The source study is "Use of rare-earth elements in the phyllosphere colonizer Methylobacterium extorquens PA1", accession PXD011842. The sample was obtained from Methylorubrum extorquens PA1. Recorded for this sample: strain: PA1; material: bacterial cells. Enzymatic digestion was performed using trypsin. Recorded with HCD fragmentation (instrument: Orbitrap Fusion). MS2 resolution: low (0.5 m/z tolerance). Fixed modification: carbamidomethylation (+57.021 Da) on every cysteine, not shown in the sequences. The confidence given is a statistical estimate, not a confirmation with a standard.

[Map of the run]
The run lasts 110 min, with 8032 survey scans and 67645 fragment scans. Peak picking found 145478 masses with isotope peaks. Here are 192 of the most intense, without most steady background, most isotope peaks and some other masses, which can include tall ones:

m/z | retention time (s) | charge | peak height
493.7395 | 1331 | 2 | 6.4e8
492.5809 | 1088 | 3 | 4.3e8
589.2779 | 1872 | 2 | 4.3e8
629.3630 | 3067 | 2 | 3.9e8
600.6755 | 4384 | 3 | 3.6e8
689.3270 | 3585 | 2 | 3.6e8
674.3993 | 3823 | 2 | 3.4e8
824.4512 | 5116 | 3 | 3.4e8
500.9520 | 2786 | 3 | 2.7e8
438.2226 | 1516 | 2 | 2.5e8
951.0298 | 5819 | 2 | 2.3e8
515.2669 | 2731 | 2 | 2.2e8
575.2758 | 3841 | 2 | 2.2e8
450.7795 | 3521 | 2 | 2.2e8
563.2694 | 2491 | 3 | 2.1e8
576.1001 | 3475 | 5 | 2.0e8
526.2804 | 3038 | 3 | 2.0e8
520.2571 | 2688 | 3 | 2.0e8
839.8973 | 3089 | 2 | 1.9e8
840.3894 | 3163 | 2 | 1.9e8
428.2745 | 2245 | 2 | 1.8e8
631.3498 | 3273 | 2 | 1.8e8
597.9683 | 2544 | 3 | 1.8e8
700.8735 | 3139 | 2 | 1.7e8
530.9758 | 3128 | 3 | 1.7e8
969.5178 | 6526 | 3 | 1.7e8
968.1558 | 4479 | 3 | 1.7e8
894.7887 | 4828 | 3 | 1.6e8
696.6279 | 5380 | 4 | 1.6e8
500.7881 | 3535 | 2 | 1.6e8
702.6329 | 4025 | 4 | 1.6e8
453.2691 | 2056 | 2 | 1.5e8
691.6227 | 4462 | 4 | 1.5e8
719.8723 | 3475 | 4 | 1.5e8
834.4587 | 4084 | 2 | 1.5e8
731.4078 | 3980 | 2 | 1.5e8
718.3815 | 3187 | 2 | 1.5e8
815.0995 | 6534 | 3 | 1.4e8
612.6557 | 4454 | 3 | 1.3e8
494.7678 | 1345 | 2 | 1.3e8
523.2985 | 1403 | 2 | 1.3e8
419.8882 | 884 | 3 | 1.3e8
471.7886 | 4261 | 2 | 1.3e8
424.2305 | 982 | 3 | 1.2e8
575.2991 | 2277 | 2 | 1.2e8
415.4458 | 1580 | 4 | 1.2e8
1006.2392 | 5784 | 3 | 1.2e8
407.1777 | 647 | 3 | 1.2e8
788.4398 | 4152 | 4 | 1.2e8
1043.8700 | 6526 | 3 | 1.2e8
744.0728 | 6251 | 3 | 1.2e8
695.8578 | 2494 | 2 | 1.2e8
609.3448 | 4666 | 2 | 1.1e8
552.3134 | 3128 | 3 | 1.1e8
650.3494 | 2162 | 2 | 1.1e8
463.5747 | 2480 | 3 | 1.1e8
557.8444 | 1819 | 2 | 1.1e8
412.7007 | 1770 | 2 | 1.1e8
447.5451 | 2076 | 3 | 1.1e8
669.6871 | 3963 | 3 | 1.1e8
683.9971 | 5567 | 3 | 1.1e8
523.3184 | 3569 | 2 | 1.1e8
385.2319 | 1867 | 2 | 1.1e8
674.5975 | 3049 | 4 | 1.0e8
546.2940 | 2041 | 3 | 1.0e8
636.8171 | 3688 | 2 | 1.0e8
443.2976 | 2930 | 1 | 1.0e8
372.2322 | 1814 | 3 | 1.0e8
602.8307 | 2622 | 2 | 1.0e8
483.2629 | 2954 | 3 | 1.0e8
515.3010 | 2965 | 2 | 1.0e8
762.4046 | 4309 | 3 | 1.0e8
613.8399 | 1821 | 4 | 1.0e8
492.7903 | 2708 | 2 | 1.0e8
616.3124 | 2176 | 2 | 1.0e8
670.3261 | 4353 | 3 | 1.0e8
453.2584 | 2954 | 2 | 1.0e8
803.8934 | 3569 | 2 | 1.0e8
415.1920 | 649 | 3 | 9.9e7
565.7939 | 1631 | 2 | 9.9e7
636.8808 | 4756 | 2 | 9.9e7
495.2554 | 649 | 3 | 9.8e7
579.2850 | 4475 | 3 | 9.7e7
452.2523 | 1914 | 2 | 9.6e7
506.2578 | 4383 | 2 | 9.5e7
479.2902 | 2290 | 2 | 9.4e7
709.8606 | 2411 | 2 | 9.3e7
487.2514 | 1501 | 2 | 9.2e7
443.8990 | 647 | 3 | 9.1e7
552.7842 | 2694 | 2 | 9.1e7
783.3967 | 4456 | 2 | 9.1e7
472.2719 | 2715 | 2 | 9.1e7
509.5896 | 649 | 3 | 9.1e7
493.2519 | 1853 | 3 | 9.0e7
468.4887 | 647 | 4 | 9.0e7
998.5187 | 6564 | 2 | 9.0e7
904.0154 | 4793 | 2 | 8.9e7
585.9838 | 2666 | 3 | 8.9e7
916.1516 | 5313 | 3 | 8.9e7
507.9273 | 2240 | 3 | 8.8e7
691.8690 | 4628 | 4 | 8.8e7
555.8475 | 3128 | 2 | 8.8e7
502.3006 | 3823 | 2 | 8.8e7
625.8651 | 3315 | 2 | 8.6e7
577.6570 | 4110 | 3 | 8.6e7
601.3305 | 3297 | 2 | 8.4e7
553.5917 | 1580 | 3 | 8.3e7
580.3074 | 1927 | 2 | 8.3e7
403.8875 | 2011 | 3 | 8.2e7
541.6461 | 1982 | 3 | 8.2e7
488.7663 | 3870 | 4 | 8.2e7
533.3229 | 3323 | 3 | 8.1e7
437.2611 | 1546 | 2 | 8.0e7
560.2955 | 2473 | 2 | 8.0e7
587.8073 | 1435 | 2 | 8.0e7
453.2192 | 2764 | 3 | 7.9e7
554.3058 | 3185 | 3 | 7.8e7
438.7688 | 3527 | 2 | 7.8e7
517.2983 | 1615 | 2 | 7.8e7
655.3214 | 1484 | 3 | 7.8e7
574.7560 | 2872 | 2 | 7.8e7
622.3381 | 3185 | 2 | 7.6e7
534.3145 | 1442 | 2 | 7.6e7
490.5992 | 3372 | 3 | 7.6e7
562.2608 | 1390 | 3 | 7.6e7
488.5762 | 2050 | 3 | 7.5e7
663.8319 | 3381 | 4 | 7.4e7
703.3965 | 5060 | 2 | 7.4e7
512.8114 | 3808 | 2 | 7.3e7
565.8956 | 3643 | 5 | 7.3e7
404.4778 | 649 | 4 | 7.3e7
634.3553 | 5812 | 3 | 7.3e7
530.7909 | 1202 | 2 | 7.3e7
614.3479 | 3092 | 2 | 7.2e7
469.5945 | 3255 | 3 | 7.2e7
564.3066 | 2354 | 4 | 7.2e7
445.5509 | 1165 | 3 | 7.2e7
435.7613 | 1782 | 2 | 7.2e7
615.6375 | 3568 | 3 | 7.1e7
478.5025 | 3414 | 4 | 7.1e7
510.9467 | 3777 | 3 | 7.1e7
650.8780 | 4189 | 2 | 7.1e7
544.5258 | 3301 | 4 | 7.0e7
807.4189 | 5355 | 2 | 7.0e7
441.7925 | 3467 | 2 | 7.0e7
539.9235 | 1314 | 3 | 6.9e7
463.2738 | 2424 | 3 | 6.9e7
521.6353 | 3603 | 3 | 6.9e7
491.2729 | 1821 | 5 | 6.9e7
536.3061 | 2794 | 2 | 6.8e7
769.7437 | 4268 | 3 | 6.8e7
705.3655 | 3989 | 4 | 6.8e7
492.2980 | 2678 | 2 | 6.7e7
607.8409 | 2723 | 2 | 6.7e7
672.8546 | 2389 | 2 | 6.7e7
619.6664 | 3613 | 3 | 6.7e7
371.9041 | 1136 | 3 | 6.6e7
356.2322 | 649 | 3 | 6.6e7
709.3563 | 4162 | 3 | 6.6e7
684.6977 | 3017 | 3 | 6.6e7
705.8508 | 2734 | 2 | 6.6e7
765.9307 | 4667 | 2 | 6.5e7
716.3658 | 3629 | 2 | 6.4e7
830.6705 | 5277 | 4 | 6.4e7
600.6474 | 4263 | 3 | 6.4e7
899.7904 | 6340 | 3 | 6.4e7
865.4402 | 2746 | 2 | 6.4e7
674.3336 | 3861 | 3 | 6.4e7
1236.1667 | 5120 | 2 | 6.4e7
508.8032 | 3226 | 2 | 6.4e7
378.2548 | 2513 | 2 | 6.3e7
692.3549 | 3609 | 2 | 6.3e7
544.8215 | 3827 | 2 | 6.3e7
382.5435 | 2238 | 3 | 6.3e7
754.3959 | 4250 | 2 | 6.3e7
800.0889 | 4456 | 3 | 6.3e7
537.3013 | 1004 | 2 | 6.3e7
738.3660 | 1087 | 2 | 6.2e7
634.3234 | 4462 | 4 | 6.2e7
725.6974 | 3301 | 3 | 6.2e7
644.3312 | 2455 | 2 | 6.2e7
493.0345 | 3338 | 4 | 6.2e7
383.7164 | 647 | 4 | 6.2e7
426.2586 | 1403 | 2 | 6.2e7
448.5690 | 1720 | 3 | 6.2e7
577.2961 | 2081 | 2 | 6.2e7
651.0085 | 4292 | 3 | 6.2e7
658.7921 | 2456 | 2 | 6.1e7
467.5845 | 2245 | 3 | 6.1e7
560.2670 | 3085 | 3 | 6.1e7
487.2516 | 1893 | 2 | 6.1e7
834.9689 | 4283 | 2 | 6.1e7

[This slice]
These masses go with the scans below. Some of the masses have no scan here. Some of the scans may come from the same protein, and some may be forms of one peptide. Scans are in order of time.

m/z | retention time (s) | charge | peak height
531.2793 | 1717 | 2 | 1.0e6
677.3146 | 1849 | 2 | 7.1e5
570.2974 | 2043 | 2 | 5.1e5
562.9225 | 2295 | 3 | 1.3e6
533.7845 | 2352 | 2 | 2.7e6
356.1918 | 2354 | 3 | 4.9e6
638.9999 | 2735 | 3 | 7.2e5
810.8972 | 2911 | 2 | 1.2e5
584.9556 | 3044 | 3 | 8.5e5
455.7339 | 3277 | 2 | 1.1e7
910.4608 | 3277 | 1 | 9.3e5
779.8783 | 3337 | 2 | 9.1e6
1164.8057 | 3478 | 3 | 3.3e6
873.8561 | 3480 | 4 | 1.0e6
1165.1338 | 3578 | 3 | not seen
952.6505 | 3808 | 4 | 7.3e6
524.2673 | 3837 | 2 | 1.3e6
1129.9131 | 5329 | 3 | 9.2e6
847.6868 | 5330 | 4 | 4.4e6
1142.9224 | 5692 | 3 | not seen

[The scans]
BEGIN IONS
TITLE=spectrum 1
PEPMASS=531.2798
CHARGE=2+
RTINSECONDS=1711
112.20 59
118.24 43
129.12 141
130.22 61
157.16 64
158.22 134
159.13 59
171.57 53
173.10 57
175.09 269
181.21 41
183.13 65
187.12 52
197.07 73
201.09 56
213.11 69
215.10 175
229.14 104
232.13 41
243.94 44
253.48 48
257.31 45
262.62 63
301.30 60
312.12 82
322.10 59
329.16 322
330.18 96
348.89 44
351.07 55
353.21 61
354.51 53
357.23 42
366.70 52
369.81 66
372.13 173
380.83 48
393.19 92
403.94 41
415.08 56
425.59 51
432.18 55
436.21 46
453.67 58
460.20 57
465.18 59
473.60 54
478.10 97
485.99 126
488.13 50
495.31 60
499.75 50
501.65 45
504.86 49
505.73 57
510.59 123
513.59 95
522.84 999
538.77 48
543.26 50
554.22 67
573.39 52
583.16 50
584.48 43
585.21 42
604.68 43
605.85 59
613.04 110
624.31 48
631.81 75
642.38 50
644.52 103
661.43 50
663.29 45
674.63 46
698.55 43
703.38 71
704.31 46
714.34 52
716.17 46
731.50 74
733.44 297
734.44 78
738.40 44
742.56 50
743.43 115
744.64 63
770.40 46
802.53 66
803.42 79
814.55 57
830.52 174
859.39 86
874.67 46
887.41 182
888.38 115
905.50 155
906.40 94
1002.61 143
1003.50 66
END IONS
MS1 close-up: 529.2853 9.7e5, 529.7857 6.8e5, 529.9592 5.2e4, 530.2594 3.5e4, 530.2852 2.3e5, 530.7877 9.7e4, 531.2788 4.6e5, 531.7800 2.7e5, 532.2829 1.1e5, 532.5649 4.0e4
Candidate peptides: {"RGDIMSAVGR": "99%"}
Assignments:
329.16 b3+
733.44 y7+
175.09 y1+
887.41 b9+
215.10 y2-NH3+
830.52 b8+
905.50 y9+
129.12 a1+
888.38 b9+ M+1
906.40 y9+ M+1
312.12 b3-NH3+
734.44 y7+ M+1
197.07 b2-NH3+
157.16 y1-H2O+
573.39 b5+
714.34 b7-NH3+
642.38 b6-H2O+
232.13 y2+

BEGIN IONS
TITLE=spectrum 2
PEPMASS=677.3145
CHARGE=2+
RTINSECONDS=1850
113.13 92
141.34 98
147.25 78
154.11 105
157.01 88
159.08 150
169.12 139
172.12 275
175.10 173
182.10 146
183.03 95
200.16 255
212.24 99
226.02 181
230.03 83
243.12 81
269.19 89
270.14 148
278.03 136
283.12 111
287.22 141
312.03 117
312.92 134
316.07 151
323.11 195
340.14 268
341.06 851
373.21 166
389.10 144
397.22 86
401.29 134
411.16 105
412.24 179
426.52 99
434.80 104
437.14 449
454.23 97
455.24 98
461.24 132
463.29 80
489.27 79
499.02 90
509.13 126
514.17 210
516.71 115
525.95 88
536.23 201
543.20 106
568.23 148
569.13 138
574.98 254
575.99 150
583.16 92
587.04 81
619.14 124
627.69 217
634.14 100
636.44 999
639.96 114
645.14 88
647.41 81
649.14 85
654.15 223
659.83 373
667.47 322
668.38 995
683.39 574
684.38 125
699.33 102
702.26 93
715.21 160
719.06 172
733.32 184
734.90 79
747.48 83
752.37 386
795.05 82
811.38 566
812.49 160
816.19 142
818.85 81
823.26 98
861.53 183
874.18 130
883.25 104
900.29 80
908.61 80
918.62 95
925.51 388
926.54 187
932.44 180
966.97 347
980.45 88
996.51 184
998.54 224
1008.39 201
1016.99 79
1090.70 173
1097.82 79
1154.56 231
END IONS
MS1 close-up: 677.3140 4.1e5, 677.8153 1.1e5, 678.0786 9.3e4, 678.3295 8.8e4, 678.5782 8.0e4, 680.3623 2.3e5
Candidate peptides: {"QASAANQFVM[+15.9949]DR": "99%"}
Assignments:
668.38 p-H2O++
683.39 y5+
811.38 y6+
437.14 y3+
925.51 y7+
172.12 a2+
340.14 b4-H2O+
200.16 b2+
1154.56 y10+
536.23 y4+
926.54 y7+ M+1
996.51 y8+
412.24 b5-NH3+
175.10 y1+
812.49 y6+ M+1
270.14 b3-NH3+
182.10 b2-H2O+
287.22 b3+
401.29 a5+
684.38 y5+ M+1
543.20 b6+
411.16 b5-H2O+
269.19 b3-H2O+
463.29 y7++
908.61 y7-NH3+

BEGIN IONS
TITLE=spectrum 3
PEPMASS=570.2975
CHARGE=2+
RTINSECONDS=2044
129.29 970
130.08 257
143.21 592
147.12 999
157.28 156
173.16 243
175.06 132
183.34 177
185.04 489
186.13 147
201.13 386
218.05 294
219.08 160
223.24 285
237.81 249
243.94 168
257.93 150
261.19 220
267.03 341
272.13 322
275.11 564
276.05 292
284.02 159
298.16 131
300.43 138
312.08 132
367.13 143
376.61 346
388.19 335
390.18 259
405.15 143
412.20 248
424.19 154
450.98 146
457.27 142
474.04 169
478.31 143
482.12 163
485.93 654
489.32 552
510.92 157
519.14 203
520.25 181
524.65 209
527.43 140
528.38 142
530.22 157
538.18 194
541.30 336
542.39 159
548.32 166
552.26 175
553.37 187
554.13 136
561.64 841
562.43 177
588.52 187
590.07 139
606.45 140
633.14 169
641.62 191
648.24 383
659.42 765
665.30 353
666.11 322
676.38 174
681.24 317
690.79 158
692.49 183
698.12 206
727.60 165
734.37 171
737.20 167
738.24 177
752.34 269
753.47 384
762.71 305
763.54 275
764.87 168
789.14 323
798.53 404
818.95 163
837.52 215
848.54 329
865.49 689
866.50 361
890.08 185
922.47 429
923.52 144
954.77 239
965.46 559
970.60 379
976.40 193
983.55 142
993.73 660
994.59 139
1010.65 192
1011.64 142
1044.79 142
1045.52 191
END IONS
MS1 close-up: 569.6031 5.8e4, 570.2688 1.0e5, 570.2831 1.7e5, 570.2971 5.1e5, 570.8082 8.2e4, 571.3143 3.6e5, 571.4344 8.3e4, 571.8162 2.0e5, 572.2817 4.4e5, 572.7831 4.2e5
Candidate peptides: {"RDYVMSLGAK": "99%"}
Assignments:
147.12 y1+
129.29 a1+ or y1-H2O+
561.64 p-H2O++
865.49 b7+
275.11 y3+
922.47 b8+
866.50 b7+ M+1
665.30 b5+
388.19 y4+
272.13 b2+
218.05 y2+
752.34 b6+
976.40 b9-NH3+
734.37 b6-H2O+
923.52 b8+ M+1
983.55 y9+
606.45 y6+

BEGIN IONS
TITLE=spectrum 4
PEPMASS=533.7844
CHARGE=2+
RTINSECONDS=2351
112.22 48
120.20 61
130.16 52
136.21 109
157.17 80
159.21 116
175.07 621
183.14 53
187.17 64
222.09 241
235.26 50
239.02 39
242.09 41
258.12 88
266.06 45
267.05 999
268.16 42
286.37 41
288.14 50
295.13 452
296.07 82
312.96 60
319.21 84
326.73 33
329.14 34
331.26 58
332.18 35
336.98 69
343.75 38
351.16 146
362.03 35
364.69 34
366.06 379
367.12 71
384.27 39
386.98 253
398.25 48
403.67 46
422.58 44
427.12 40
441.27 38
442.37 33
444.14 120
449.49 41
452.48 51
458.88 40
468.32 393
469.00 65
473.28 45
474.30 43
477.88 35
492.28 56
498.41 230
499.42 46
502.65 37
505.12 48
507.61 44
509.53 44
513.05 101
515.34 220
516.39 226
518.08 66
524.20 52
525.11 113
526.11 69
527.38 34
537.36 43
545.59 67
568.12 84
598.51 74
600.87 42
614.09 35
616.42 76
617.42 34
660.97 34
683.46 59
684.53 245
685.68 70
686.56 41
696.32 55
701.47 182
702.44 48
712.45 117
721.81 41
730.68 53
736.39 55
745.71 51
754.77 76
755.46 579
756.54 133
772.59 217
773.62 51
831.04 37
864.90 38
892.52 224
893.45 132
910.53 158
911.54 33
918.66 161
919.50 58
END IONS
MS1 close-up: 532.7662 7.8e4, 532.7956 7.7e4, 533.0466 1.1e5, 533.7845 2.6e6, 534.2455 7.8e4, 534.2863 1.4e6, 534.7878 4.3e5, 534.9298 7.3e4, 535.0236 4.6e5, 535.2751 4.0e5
Candidate peptides: {"MYAWAIRR": "99%"}
Assignments:
267.05 a2+
175.07 y1+
755.46 y6-NH3+
295.13 b2+
468.32 y7++
366.06 b3+
386.98 y6++
498.41 y4-NH3+
892.52 b7+
515.34 y4+
772.59 y6+
701.47 y5+
351.16 y5++
756.54 y6-NH3+ M+1
893.45 b7+ M+1
444.14 y3+
159.21 immonium W
525.11 p-H2O++
136.21 immonium Y
258.12 y4++
157.17 y1-H2O+
367.12 b3+ M+1
331.26 y2+
736.39 b6+
773.62 y6+ M+1
702.44 y5+ M+1
499.42 y4-NH3+ M+1

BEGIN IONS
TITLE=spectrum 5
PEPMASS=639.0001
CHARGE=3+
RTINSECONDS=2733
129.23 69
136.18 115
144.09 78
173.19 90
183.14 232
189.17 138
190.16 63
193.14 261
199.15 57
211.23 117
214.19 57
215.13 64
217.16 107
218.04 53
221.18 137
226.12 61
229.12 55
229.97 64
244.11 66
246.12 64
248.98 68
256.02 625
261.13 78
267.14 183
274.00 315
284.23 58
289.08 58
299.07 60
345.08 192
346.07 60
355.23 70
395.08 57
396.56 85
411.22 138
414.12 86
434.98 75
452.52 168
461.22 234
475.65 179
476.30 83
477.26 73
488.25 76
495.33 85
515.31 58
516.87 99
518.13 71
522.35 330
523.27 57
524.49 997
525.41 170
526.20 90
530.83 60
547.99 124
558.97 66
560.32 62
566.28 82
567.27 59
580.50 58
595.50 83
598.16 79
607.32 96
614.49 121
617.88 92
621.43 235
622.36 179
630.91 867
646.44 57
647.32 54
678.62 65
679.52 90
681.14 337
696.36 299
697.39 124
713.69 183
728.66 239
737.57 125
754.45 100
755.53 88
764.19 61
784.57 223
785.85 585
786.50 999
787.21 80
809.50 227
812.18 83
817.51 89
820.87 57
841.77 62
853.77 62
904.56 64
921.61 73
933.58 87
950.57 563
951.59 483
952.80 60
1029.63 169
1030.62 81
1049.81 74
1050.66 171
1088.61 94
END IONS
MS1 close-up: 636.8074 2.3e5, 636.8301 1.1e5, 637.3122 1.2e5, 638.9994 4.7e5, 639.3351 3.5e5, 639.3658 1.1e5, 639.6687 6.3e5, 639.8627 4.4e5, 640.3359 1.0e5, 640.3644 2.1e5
Candidate peptides: no reliable match

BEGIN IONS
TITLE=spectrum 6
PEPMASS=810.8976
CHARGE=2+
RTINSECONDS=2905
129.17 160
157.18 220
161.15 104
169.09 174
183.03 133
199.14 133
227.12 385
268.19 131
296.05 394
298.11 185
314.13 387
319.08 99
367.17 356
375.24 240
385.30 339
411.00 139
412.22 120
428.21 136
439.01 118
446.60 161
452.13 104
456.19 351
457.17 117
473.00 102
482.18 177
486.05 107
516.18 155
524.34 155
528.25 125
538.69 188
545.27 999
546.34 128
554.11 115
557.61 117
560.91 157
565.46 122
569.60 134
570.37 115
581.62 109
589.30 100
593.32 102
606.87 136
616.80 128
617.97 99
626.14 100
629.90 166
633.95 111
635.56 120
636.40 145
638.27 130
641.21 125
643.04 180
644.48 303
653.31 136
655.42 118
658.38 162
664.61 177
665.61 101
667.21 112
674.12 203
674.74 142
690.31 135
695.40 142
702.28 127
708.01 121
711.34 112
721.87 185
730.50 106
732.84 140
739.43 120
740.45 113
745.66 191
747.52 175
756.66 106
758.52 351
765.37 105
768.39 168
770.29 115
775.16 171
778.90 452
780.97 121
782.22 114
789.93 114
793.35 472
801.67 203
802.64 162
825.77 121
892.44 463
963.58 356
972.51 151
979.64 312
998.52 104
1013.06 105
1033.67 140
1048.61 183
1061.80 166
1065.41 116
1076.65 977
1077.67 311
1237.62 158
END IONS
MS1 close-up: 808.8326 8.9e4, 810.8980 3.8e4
Candidate peptides: {"AEGHEPTAVALPESAAA": "99%"}
Assignments:
545.27 y6+
1076.65 b11+
793.35 b8+
892.44 b9+
963.58 b10+
367.17 a4+
1077.67 b11+ M+1
658.38 y7+
524.34 b5+
183.03 b2-H2O+
546.34 y6+ M+1
161.15 y2+
593.32 a6+
319.08 y4+

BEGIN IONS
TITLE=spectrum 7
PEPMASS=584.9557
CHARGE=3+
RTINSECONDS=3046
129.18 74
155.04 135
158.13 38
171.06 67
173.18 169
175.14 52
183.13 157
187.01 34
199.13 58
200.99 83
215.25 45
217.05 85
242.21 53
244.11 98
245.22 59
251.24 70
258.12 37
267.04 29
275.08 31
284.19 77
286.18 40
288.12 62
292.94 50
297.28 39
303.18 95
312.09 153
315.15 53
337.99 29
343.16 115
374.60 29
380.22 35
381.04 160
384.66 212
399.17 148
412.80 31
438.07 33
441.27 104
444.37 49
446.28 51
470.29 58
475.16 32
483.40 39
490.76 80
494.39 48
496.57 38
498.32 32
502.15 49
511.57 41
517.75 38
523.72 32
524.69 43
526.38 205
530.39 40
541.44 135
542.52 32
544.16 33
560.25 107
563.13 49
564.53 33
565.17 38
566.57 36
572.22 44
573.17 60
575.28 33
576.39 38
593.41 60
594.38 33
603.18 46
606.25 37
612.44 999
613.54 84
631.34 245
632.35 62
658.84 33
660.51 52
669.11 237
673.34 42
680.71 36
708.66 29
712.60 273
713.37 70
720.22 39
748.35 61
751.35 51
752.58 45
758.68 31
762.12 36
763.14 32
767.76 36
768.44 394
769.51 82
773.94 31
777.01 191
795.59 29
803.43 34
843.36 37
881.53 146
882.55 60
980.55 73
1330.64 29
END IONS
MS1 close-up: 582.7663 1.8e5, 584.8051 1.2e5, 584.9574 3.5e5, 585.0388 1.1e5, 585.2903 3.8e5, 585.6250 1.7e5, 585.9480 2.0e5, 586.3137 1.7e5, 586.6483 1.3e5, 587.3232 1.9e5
Candidate peptides: {"EAESLGDAVLHAQEAGR": "99%"}
Assignments:
612.44 y12++
768.44 y7+
712.60 y14++
631.34 y6+
669.11 y13++
384.66 y7++
526.38 y10++
777.01 y15++
173.18 a2+
183.13 b2-H2O+
312.09 b3-H2O+
399.17 b4-H2O+
881.53 y8+
560.25 y5+
441.27 y8++
303.18 y3+
200.99 b2+
769.51 y7+ M+1
490.76 y9++
980.55 y9+
632.35 y6+ M+1
882.55 y8+ M+1
175.14 y1+
751.35 y7-NH3+
286.18 y3-NH3+
530.39 b5+
158.13 y1-NH3+

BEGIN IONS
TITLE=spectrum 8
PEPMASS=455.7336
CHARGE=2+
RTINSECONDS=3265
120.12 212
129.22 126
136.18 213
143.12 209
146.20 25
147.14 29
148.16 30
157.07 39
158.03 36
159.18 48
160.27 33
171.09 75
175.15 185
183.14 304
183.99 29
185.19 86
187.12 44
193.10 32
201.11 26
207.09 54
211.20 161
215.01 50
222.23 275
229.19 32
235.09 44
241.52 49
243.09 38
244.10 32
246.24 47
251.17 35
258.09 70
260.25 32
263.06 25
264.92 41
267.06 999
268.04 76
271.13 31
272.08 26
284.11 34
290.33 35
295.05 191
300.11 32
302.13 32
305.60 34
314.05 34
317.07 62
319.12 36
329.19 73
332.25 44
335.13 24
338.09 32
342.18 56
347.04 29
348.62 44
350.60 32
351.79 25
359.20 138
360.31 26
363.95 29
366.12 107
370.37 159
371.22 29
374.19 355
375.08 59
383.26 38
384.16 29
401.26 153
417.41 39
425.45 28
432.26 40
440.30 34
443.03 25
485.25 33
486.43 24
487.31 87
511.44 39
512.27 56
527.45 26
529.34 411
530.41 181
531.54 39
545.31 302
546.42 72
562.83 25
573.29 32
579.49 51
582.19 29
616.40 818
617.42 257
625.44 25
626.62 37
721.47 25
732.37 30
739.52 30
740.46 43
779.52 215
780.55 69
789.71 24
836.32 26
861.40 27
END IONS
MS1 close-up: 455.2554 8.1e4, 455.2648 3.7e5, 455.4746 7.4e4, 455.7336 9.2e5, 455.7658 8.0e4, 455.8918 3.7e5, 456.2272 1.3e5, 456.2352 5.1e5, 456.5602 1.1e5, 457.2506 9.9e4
Relative to scan 4, the neutral mass is about 156.10 Da lighter. The peaks in common include that scan's b2+, b3+ and y1+. Moved by the same mass: scan 4's y4+ to 359.20 (y3+ here), y5+ to 545.31 (y4+ here), y6+ to 616.40 (y5+ here).
Candidate peptides: {"MYAWAIR": "98%"}
Assignments:
267.06 a2+
616.40 y5+
545.31 y4+
617.42 y5+ M+1
779.52 y6+
136.18 immonium Y
295.05 b2+
175.15 y1+
359.20 y3+
366.12 b3+
546.42 y4+ M+1
780.55 y6+ M+1
342.18 y3-NH3+
159.18 immonium W
157.07 y1-H2O+
271.13 y2-NH3+
360.31 y3+ M+1

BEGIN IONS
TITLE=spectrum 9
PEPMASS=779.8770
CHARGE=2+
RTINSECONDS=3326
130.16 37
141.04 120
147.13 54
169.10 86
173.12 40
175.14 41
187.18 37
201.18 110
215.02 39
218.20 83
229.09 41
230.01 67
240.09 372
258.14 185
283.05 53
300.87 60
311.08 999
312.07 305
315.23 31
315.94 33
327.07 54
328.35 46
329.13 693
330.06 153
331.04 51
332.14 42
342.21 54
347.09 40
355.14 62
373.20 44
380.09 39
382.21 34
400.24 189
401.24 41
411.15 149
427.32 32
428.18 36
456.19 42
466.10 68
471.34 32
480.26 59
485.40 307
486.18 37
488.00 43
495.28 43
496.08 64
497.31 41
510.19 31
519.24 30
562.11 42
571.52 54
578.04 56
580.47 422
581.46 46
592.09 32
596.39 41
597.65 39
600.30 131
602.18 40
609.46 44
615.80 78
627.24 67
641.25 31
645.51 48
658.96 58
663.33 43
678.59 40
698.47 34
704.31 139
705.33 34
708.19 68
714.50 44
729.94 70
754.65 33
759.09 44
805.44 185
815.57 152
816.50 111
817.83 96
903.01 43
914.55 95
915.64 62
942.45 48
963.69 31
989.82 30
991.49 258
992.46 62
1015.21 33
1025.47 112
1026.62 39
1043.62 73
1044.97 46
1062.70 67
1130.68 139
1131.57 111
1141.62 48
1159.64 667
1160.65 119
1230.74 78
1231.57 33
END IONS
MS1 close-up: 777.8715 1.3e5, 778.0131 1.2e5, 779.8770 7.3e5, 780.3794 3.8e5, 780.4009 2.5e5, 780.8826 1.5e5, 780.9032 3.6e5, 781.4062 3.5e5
Candidate peptides: {"[+27.9949]-AASAAPAWTGQTAEAK": "85%", "something else": "15%"}
Assignments:
311.08 b4-H2O+
329.13 b4+
1159.64 y11+
580.47 y11++
240.09 b3-H2O+
991.49 y9+
400.24 b5+
258.14 b3+
805.44 y8+
704.31 y7+
1160.65 y11+ M+1
201.18 y2-NH3+
218.20 y2+
992.46 y9+ M+1
147.13 y1+
497.31 b6+
130.16 y1-NH3+
382.21 b5-H2O+
705.33 y7+ M+1
519.24 y5+

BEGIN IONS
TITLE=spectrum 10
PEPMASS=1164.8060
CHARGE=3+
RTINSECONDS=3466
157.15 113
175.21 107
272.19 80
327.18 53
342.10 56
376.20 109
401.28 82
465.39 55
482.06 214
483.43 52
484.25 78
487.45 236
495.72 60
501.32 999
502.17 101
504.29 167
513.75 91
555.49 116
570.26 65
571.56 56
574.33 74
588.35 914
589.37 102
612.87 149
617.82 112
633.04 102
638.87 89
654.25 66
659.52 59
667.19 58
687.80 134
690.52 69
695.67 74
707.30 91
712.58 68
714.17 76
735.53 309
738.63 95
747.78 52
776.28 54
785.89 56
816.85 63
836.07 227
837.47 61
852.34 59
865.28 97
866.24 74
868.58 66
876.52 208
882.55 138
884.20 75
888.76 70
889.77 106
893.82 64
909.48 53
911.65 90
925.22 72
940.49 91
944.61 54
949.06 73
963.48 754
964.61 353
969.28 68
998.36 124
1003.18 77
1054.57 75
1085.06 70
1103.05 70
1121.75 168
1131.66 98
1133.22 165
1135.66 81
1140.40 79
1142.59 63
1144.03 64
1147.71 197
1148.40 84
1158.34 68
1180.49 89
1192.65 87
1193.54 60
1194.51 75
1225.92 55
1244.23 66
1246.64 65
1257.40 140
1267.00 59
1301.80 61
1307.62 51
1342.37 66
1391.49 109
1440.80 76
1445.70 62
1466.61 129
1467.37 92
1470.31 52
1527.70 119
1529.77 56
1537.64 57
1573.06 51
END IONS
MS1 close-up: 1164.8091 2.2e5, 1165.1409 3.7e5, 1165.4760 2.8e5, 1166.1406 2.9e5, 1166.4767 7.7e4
Candidate peptides: {"VGDEVIVHCNQDDGDDEECNGGDPMFSPTQR": "99%"}
Assignments:
501.32 y4+
588.35 y5+
963.48 y8+
964.61 y8+ M+1
735.53 y6+
1121.75 y20++
1466.61 y13+
157.15 b2+
1391.49 y24++
175.21 y1+
589.37 y5+ M+1
502.17 y4+ M+1
940.49 b17-H2O++
1192.65 y11+
401.28 b4+
1135.66 y10+
272.19 b3+
484.25 y4-NH3+
1440.80 y25++
570.26 y5-H2O+
1193.54 y11+ M+1

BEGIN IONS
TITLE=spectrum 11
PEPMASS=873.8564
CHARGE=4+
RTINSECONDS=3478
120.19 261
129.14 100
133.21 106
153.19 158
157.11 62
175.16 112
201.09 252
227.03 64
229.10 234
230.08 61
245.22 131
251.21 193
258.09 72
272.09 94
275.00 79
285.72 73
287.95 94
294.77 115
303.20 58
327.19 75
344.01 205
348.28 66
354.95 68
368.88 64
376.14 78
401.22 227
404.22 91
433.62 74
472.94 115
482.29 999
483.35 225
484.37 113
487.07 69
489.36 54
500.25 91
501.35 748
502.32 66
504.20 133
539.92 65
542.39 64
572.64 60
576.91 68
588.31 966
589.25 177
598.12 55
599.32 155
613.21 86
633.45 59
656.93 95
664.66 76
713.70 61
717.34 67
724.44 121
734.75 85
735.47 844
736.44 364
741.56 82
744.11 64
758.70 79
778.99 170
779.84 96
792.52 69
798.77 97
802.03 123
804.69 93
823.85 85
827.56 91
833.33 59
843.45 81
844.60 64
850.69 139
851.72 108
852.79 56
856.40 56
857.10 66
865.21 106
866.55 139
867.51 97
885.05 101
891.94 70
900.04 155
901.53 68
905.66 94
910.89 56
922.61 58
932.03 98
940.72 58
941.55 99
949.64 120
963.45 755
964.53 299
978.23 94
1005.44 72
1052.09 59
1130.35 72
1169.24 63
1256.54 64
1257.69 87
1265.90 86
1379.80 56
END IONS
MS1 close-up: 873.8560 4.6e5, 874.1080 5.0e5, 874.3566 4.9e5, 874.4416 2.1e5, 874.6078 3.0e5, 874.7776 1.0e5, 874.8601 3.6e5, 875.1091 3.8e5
The same neutral mass as scan 10, in a different charge state and at about the same time. Shared peaks include that scan's b2+, b3+, b4+, y1+, y4+, y5+, y6+ and y8+.
Candidate peptides: {"VGDEVIVHCNQDDGDDEECNGGDPMFSPTQR": "99%"}
Assignments:
482.29 b5-H2O+ or y8++
588.31 y5+
735.47 y6+
963.45 y8+
501.35 y4+
736.44 y6+ M+1
964.53 y8+ M+1
120.19 immonium F
401.22 b4+
589.25 y5+ M+1
866.55 y7+
949.64 b17++
294.77 y5++
175.16 y1+
885.05 b16++
129.14 a2+
867.51 y7+ M+1
978.23 y17++
272.09 b3+
404.22 y3+
827.56 b15++
500.25 b5+
1265.90 b23++
741.56 b13++
717.34 y6-H2O+
502.32 y4+ M+1
539.92 y9++
1256.54 b23-H2O++
157.11 b2+
303.20 y2+
1379.80 b25++

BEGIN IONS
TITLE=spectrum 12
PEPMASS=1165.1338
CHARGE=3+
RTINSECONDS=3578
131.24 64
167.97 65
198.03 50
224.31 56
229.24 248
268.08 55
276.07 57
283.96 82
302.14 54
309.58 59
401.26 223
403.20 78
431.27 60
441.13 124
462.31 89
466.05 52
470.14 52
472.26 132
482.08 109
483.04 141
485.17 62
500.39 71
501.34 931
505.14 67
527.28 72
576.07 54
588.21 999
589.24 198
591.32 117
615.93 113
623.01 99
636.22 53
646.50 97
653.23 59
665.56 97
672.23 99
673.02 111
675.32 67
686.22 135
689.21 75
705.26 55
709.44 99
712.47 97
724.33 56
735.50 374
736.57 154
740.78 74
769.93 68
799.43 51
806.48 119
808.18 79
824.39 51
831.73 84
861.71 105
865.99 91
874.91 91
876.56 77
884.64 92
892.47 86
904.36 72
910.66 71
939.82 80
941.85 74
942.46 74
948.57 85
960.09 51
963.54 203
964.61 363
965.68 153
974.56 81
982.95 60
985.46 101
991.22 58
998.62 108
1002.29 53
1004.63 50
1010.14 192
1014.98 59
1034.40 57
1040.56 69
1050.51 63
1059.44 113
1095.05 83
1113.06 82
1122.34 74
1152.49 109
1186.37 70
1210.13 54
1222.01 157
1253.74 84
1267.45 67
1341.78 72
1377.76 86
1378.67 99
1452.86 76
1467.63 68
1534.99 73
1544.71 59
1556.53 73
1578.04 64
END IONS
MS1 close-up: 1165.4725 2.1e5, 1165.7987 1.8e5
Relative to scan 11, the neutral mass is about 0.98 Da heavier. Shared peaks include that scan's b4+, b5+, y4+, y5+, y6+ and y8+.
Candidate peptides: {"VGDEVIVHCNQDDGDDEECN[+0.9840]GGDPMFSPTQR": "65%", "something else": "35%"}
Assignments:
588.21 y5+
501.34 y4+
735.50 y6+
401.26 b4+
963.54 y8+
589.24 y5+ M+1
736.57 y6+ M+1
472.26 a5+
712.47 b7+
500.39 b5+
769.93 b14++
1467.63 y13+

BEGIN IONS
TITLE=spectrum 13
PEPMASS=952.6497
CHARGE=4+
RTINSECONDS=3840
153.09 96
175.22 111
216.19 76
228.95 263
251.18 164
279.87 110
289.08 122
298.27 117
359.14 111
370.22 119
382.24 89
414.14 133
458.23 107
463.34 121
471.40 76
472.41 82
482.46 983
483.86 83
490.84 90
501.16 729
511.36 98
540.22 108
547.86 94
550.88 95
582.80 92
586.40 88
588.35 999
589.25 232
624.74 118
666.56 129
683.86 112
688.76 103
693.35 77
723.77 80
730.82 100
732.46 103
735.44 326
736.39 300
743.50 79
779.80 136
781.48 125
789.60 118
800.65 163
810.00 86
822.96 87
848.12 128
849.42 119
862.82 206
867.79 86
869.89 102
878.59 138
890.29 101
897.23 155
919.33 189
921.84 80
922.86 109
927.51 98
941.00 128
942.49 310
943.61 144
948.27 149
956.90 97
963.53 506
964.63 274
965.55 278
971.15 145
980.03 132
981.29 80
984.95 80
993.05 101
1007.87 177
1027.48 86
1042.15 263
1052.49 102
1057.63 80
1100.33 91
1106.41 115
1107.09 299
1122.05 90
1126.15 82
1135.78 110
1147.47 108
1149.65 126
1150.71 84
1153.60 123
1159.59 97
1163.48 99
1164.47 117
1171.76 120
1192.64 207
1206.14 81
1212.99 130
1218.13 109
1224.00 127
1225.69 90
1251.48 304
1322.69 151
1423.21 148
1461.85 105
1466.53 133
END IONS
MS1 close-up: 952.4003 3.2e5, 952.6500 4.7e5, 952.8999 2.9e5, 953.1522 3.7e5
Candidate peptides: {"WKVGDEVIVHCNQDDGDDEECNGGDPMFSPTQR selected as M+1": "50%", "WKVGDEVIVHCN[+0.9840]QDDGDDEECNGGDPMFSPTQR": "15%", "WKVGDEVIVHCNQ[+0.9840]DDGDDEECNGGDPMFSPTQR": "5%", "something else": "30%"}
Assignments (first sequence):
588.35 y5+
482.46 y8++
501.16 y4+
963.53 y8+
735.44 y6+
1251.48 b21++
964.63 y8+ M+1
1042.15 b18++
589.25 y5+ M+1
1192.64 y11+
251.18 y4++
1322.69 y23++
948.27 p-H2O++++
1466.53 y13+
849.42 y7-NH3+
1106.41 b19++
175.22 y1+
927.51 b8+
586.40 b5+
981.29 b26+++
471.40 b4+

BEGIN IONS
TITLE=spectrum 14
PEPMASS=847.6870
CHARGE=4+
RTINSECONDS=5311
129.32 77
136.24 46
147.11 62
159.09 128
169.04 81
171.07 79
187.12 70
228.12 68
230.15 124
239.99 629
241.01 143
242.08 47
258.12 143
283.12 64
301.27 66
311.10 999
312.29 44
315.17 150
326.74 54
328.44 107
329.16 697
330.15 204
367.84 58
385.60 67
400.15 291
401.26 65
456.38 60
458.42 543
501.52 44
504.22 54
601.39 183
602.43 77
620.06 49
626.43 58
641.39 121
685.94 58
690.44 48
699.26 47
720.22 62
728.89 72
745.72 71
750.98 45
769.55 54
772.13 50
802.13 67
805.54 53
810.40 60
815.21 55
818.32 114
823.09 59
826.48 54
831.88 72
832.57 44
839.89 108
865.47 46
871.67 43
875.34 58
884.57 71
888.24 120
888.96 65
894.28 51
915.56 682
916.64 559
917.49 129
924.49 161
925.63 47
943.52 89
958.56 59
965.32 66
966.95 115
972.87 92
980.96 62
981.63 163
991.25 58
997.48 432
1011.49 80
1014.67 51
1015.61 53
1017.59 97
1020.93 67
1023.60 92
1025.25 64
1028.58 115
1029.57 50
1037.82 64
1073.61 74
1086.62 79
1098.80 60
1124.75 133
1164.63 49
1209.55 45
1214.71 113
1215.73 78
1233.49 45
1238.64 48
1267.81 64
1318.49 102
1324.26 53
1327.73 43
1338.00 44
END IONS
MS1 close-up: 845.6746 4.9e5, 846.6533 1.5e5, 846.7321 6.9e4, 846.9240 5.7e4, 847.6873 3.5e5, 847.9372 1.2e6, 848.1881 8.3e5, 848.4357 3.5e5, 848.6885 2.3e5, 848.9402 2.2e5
Compared with scan 9, this peptide measures about 1828.98 Da heavier. Shared peaks include that scan's b3+, b4+, b5+ and y1+.
Candidate peptides: {"[+27.9949]-AASAAPAWTGQTAEAKDLYELGEIPPLGHVPAK": "90%"}
Assignments:
311.10 b4-H2O+
329.16 b4+
915.56 y9+
458.42 y9++
400.15 b5+
924.49 y17++
315.17 y3+
258.12 b3+
159.09 immonium W
230.15 a3+
1028.58 y10+
966.95 b19++
1214.71 y12+
171.07 b2+
1215.73 y12+ M+1
401.26 b5+ M+1
147.11 y1+
1029.57 y10+ M+1
1238.64 y23++
1327.73 y13+

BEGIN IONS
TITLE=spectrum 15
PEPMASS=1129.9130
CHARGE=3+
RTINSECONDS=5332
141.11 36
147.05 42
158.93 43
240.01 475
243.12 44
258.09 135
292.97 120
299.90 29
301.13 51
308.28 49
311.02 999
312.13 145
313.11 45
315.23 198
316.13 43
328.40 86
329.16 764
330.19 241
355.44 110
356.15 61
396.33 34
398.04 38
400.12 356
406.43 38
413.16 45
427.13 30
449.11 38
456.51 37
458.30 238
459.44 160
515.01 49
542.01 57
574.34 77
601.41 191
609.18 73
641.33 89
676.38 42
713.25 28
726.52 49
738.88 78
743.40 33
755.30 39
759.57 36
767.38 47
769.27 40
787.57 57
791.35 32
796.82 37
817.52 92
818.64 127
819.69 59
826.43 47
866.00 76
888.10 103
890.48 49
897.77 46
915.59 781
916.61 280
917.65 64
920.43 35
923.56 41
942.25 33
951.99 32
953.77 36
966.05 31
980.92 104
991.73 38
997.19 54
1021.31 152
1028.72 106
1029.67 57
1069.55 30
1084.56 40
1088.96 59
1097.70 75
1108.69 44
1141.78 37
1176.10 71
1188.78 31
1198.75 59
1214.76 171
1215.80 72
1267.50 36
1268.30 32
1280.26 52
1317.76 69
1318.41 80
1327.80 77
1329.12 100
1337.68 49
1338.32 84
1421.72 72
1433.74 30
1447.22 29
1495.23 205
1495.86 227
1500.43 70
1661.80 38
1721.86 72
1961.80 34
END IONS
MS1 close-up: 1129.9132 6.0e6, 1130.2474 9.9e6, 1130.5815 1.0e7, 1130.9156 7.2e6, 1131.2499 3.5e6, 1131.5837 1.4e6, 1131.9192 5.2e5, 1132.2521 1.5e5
Candidate peptides: {"[+27.9949]-AASAAPAWTGQTAEAKDLYELGEIPPLGHVPAK": "40%", "something else": "60%"}
Assignments:
915.59 y9+
329.16 b4+
240.01 b3-H2O+ or b6-H2O++
400.12 b5+
916.61 y9+ M+1
458.30 y9++
1495.23 y28++
315.23 y3+
1214.76 y12+
258.09 b3+
818.64 y8+
1028.72 y10+
1327.80 y13+
1215.80 y12+ M+1
1317.76 y25++
819.69 y8+ M+1
1029.67 y10+ M+1
515.01 y10++
147.05 y1+
396.33 y4-H2O+

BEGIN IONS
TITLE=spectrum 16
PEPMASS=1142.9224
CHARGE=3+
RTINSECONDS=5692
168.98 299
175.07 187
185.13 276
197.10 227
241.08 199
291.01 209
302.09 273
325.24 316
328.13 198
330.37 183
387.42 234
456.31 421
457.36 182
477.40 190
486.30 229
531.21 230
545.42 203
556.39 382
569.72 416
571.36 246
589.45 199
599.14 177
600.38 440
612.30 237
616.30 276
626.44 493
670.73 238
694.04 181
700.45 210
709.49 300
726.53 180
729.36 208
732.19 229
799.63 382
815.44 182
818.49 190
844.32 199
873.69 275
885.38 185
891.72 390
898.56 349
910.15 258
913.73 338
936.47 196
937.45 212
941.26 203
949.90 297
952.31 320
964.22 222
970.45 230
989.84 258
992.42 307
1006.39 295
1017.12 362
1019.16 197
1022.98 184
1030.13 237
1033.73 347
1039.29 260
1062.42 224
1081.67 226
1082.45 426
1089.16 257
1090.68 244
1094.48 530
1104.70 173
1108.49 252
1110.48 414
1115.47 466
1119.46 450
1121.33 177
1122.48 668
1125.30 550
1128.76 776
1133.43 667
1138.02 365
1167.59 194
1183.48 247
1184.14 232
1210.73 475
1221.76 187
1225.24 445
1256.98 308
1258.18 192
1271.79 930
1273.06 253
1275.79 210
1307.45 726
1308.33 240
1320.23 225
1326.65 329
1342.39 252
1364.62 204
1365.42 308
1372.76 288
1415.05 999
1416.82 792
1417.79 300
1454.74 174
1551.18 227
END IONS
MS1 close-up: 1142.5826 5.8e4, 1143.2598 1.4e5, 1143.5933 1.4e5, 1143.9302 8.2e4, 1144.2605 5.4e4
Candidate peptides: {"AIWDITGKGNDVDIVFEHPGEATFPVSTLVAK": "90%"}
Assignments:
1415.05 y27++
1271.79 y24++
1416.82 y14+
1128.76 y21++
1307.45 b24++
1133.43 y11+
1094.48 b31+++
1119.46 y31+++
799.63 b15++
1417.79 y14+ M+1
1006.39 b18++
185.13 b2+
910.15 y26+++
1183.48 b22++
571.36 a5+
531.21 y5+
486.30 b4+
1081.67 y30+++
937.45 b17++ or b26+++
700.45 b6+ or y7-NH3+
729.36 a7+
1364.62 y26++
885.38 b8+
599.14 b5+

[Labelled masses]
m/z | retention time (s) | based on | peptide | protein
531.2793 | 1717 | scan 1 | RGDIMSAVGR | PTS fructose transporter subunit IIA (A0A1S1P2A8)
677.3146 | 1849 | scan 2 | QASAANQFVM[+15.9949]DR | adhA
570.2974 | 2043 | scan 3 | RDYVMSLGAK | adhA
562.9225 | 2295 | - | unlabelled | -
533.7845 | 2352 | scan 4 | MYAWAIRR | adhA
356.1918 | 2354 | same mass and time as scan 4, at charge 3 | MYAWAIRR | adhA
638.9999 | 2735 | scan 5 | unlabelled | -
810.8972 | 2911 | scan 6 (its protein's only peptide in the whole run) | AEGHEPTAVALPESAAA | Prolyl-tRNA synthetase associated domain-containing protein (A0AAX3WBV1) (rests on one peptide)
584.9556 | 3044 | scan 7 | EAESLGDAVLHAQEAGR | PTS fructose transporter subunit IIA (A0A1S1P2A8)
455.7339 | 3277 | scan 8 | MYAWAIR | adhA
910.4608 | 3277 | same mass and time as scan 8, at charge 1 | MYAWAIR | adhA
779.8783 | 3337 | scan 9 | [+27.9949]-AASAAPAWTGQTAEAK | adhA
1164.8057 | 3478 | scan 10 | VGDEVIVHCNQDDGDDEECNGGDPMFSPTQR | adhA
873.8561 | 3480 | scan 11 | VGDEVIVHCNQDDGDDEECNGGDPMFSPTQR | adhA
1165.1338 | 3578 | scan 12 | VGDEVIVHCNQDDGDDEECN[+0.9840]GGDPMFSPTQR (uncertain) | adhA, if the peptide is right
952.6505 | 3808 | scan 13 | WKVGDEVIVHCNQDDGDDEECNGGDPMFSPTQR selected as M+1 (only a guess) | adhA, if the peptide is right
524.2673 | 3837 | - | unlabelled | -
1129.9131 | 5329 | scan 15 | [+27.9949]-AASAAPAWTGQTAEAKDLYELGEIPPLGHVPAK (only a guess) | adhA, if the peptide is right
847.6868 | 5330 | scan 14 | [+27.9949]-AASAAPAWTGQTAEAKDLYELGEIPPLGHVPAK | adhA
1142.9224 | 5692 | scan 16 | AIWDITGKGNDVDIVFEHPGEATFPVSTLVAK | adhA

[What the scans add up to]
- Scans 1 and 7: 2 peptides of PTS fructose transporter subunit IIA (BK022_20445, A0A1S1P2A8, Methylorubrum extorquens). These scans cover residues 45-54 and 104-120 of its 133 residues.
- Scans 2, 3, 4, 8, 9, 10, 11, 14 and 16: 8 peptides of Alcohol dehydrogenase (adhA, Q49134, Methylorubrum extorquens). These scans cover residues 2-42, 122-152, 248-257, 292-323 and 363-374 of its 432 residues. Scans 12, 13 and 15 may belong here too.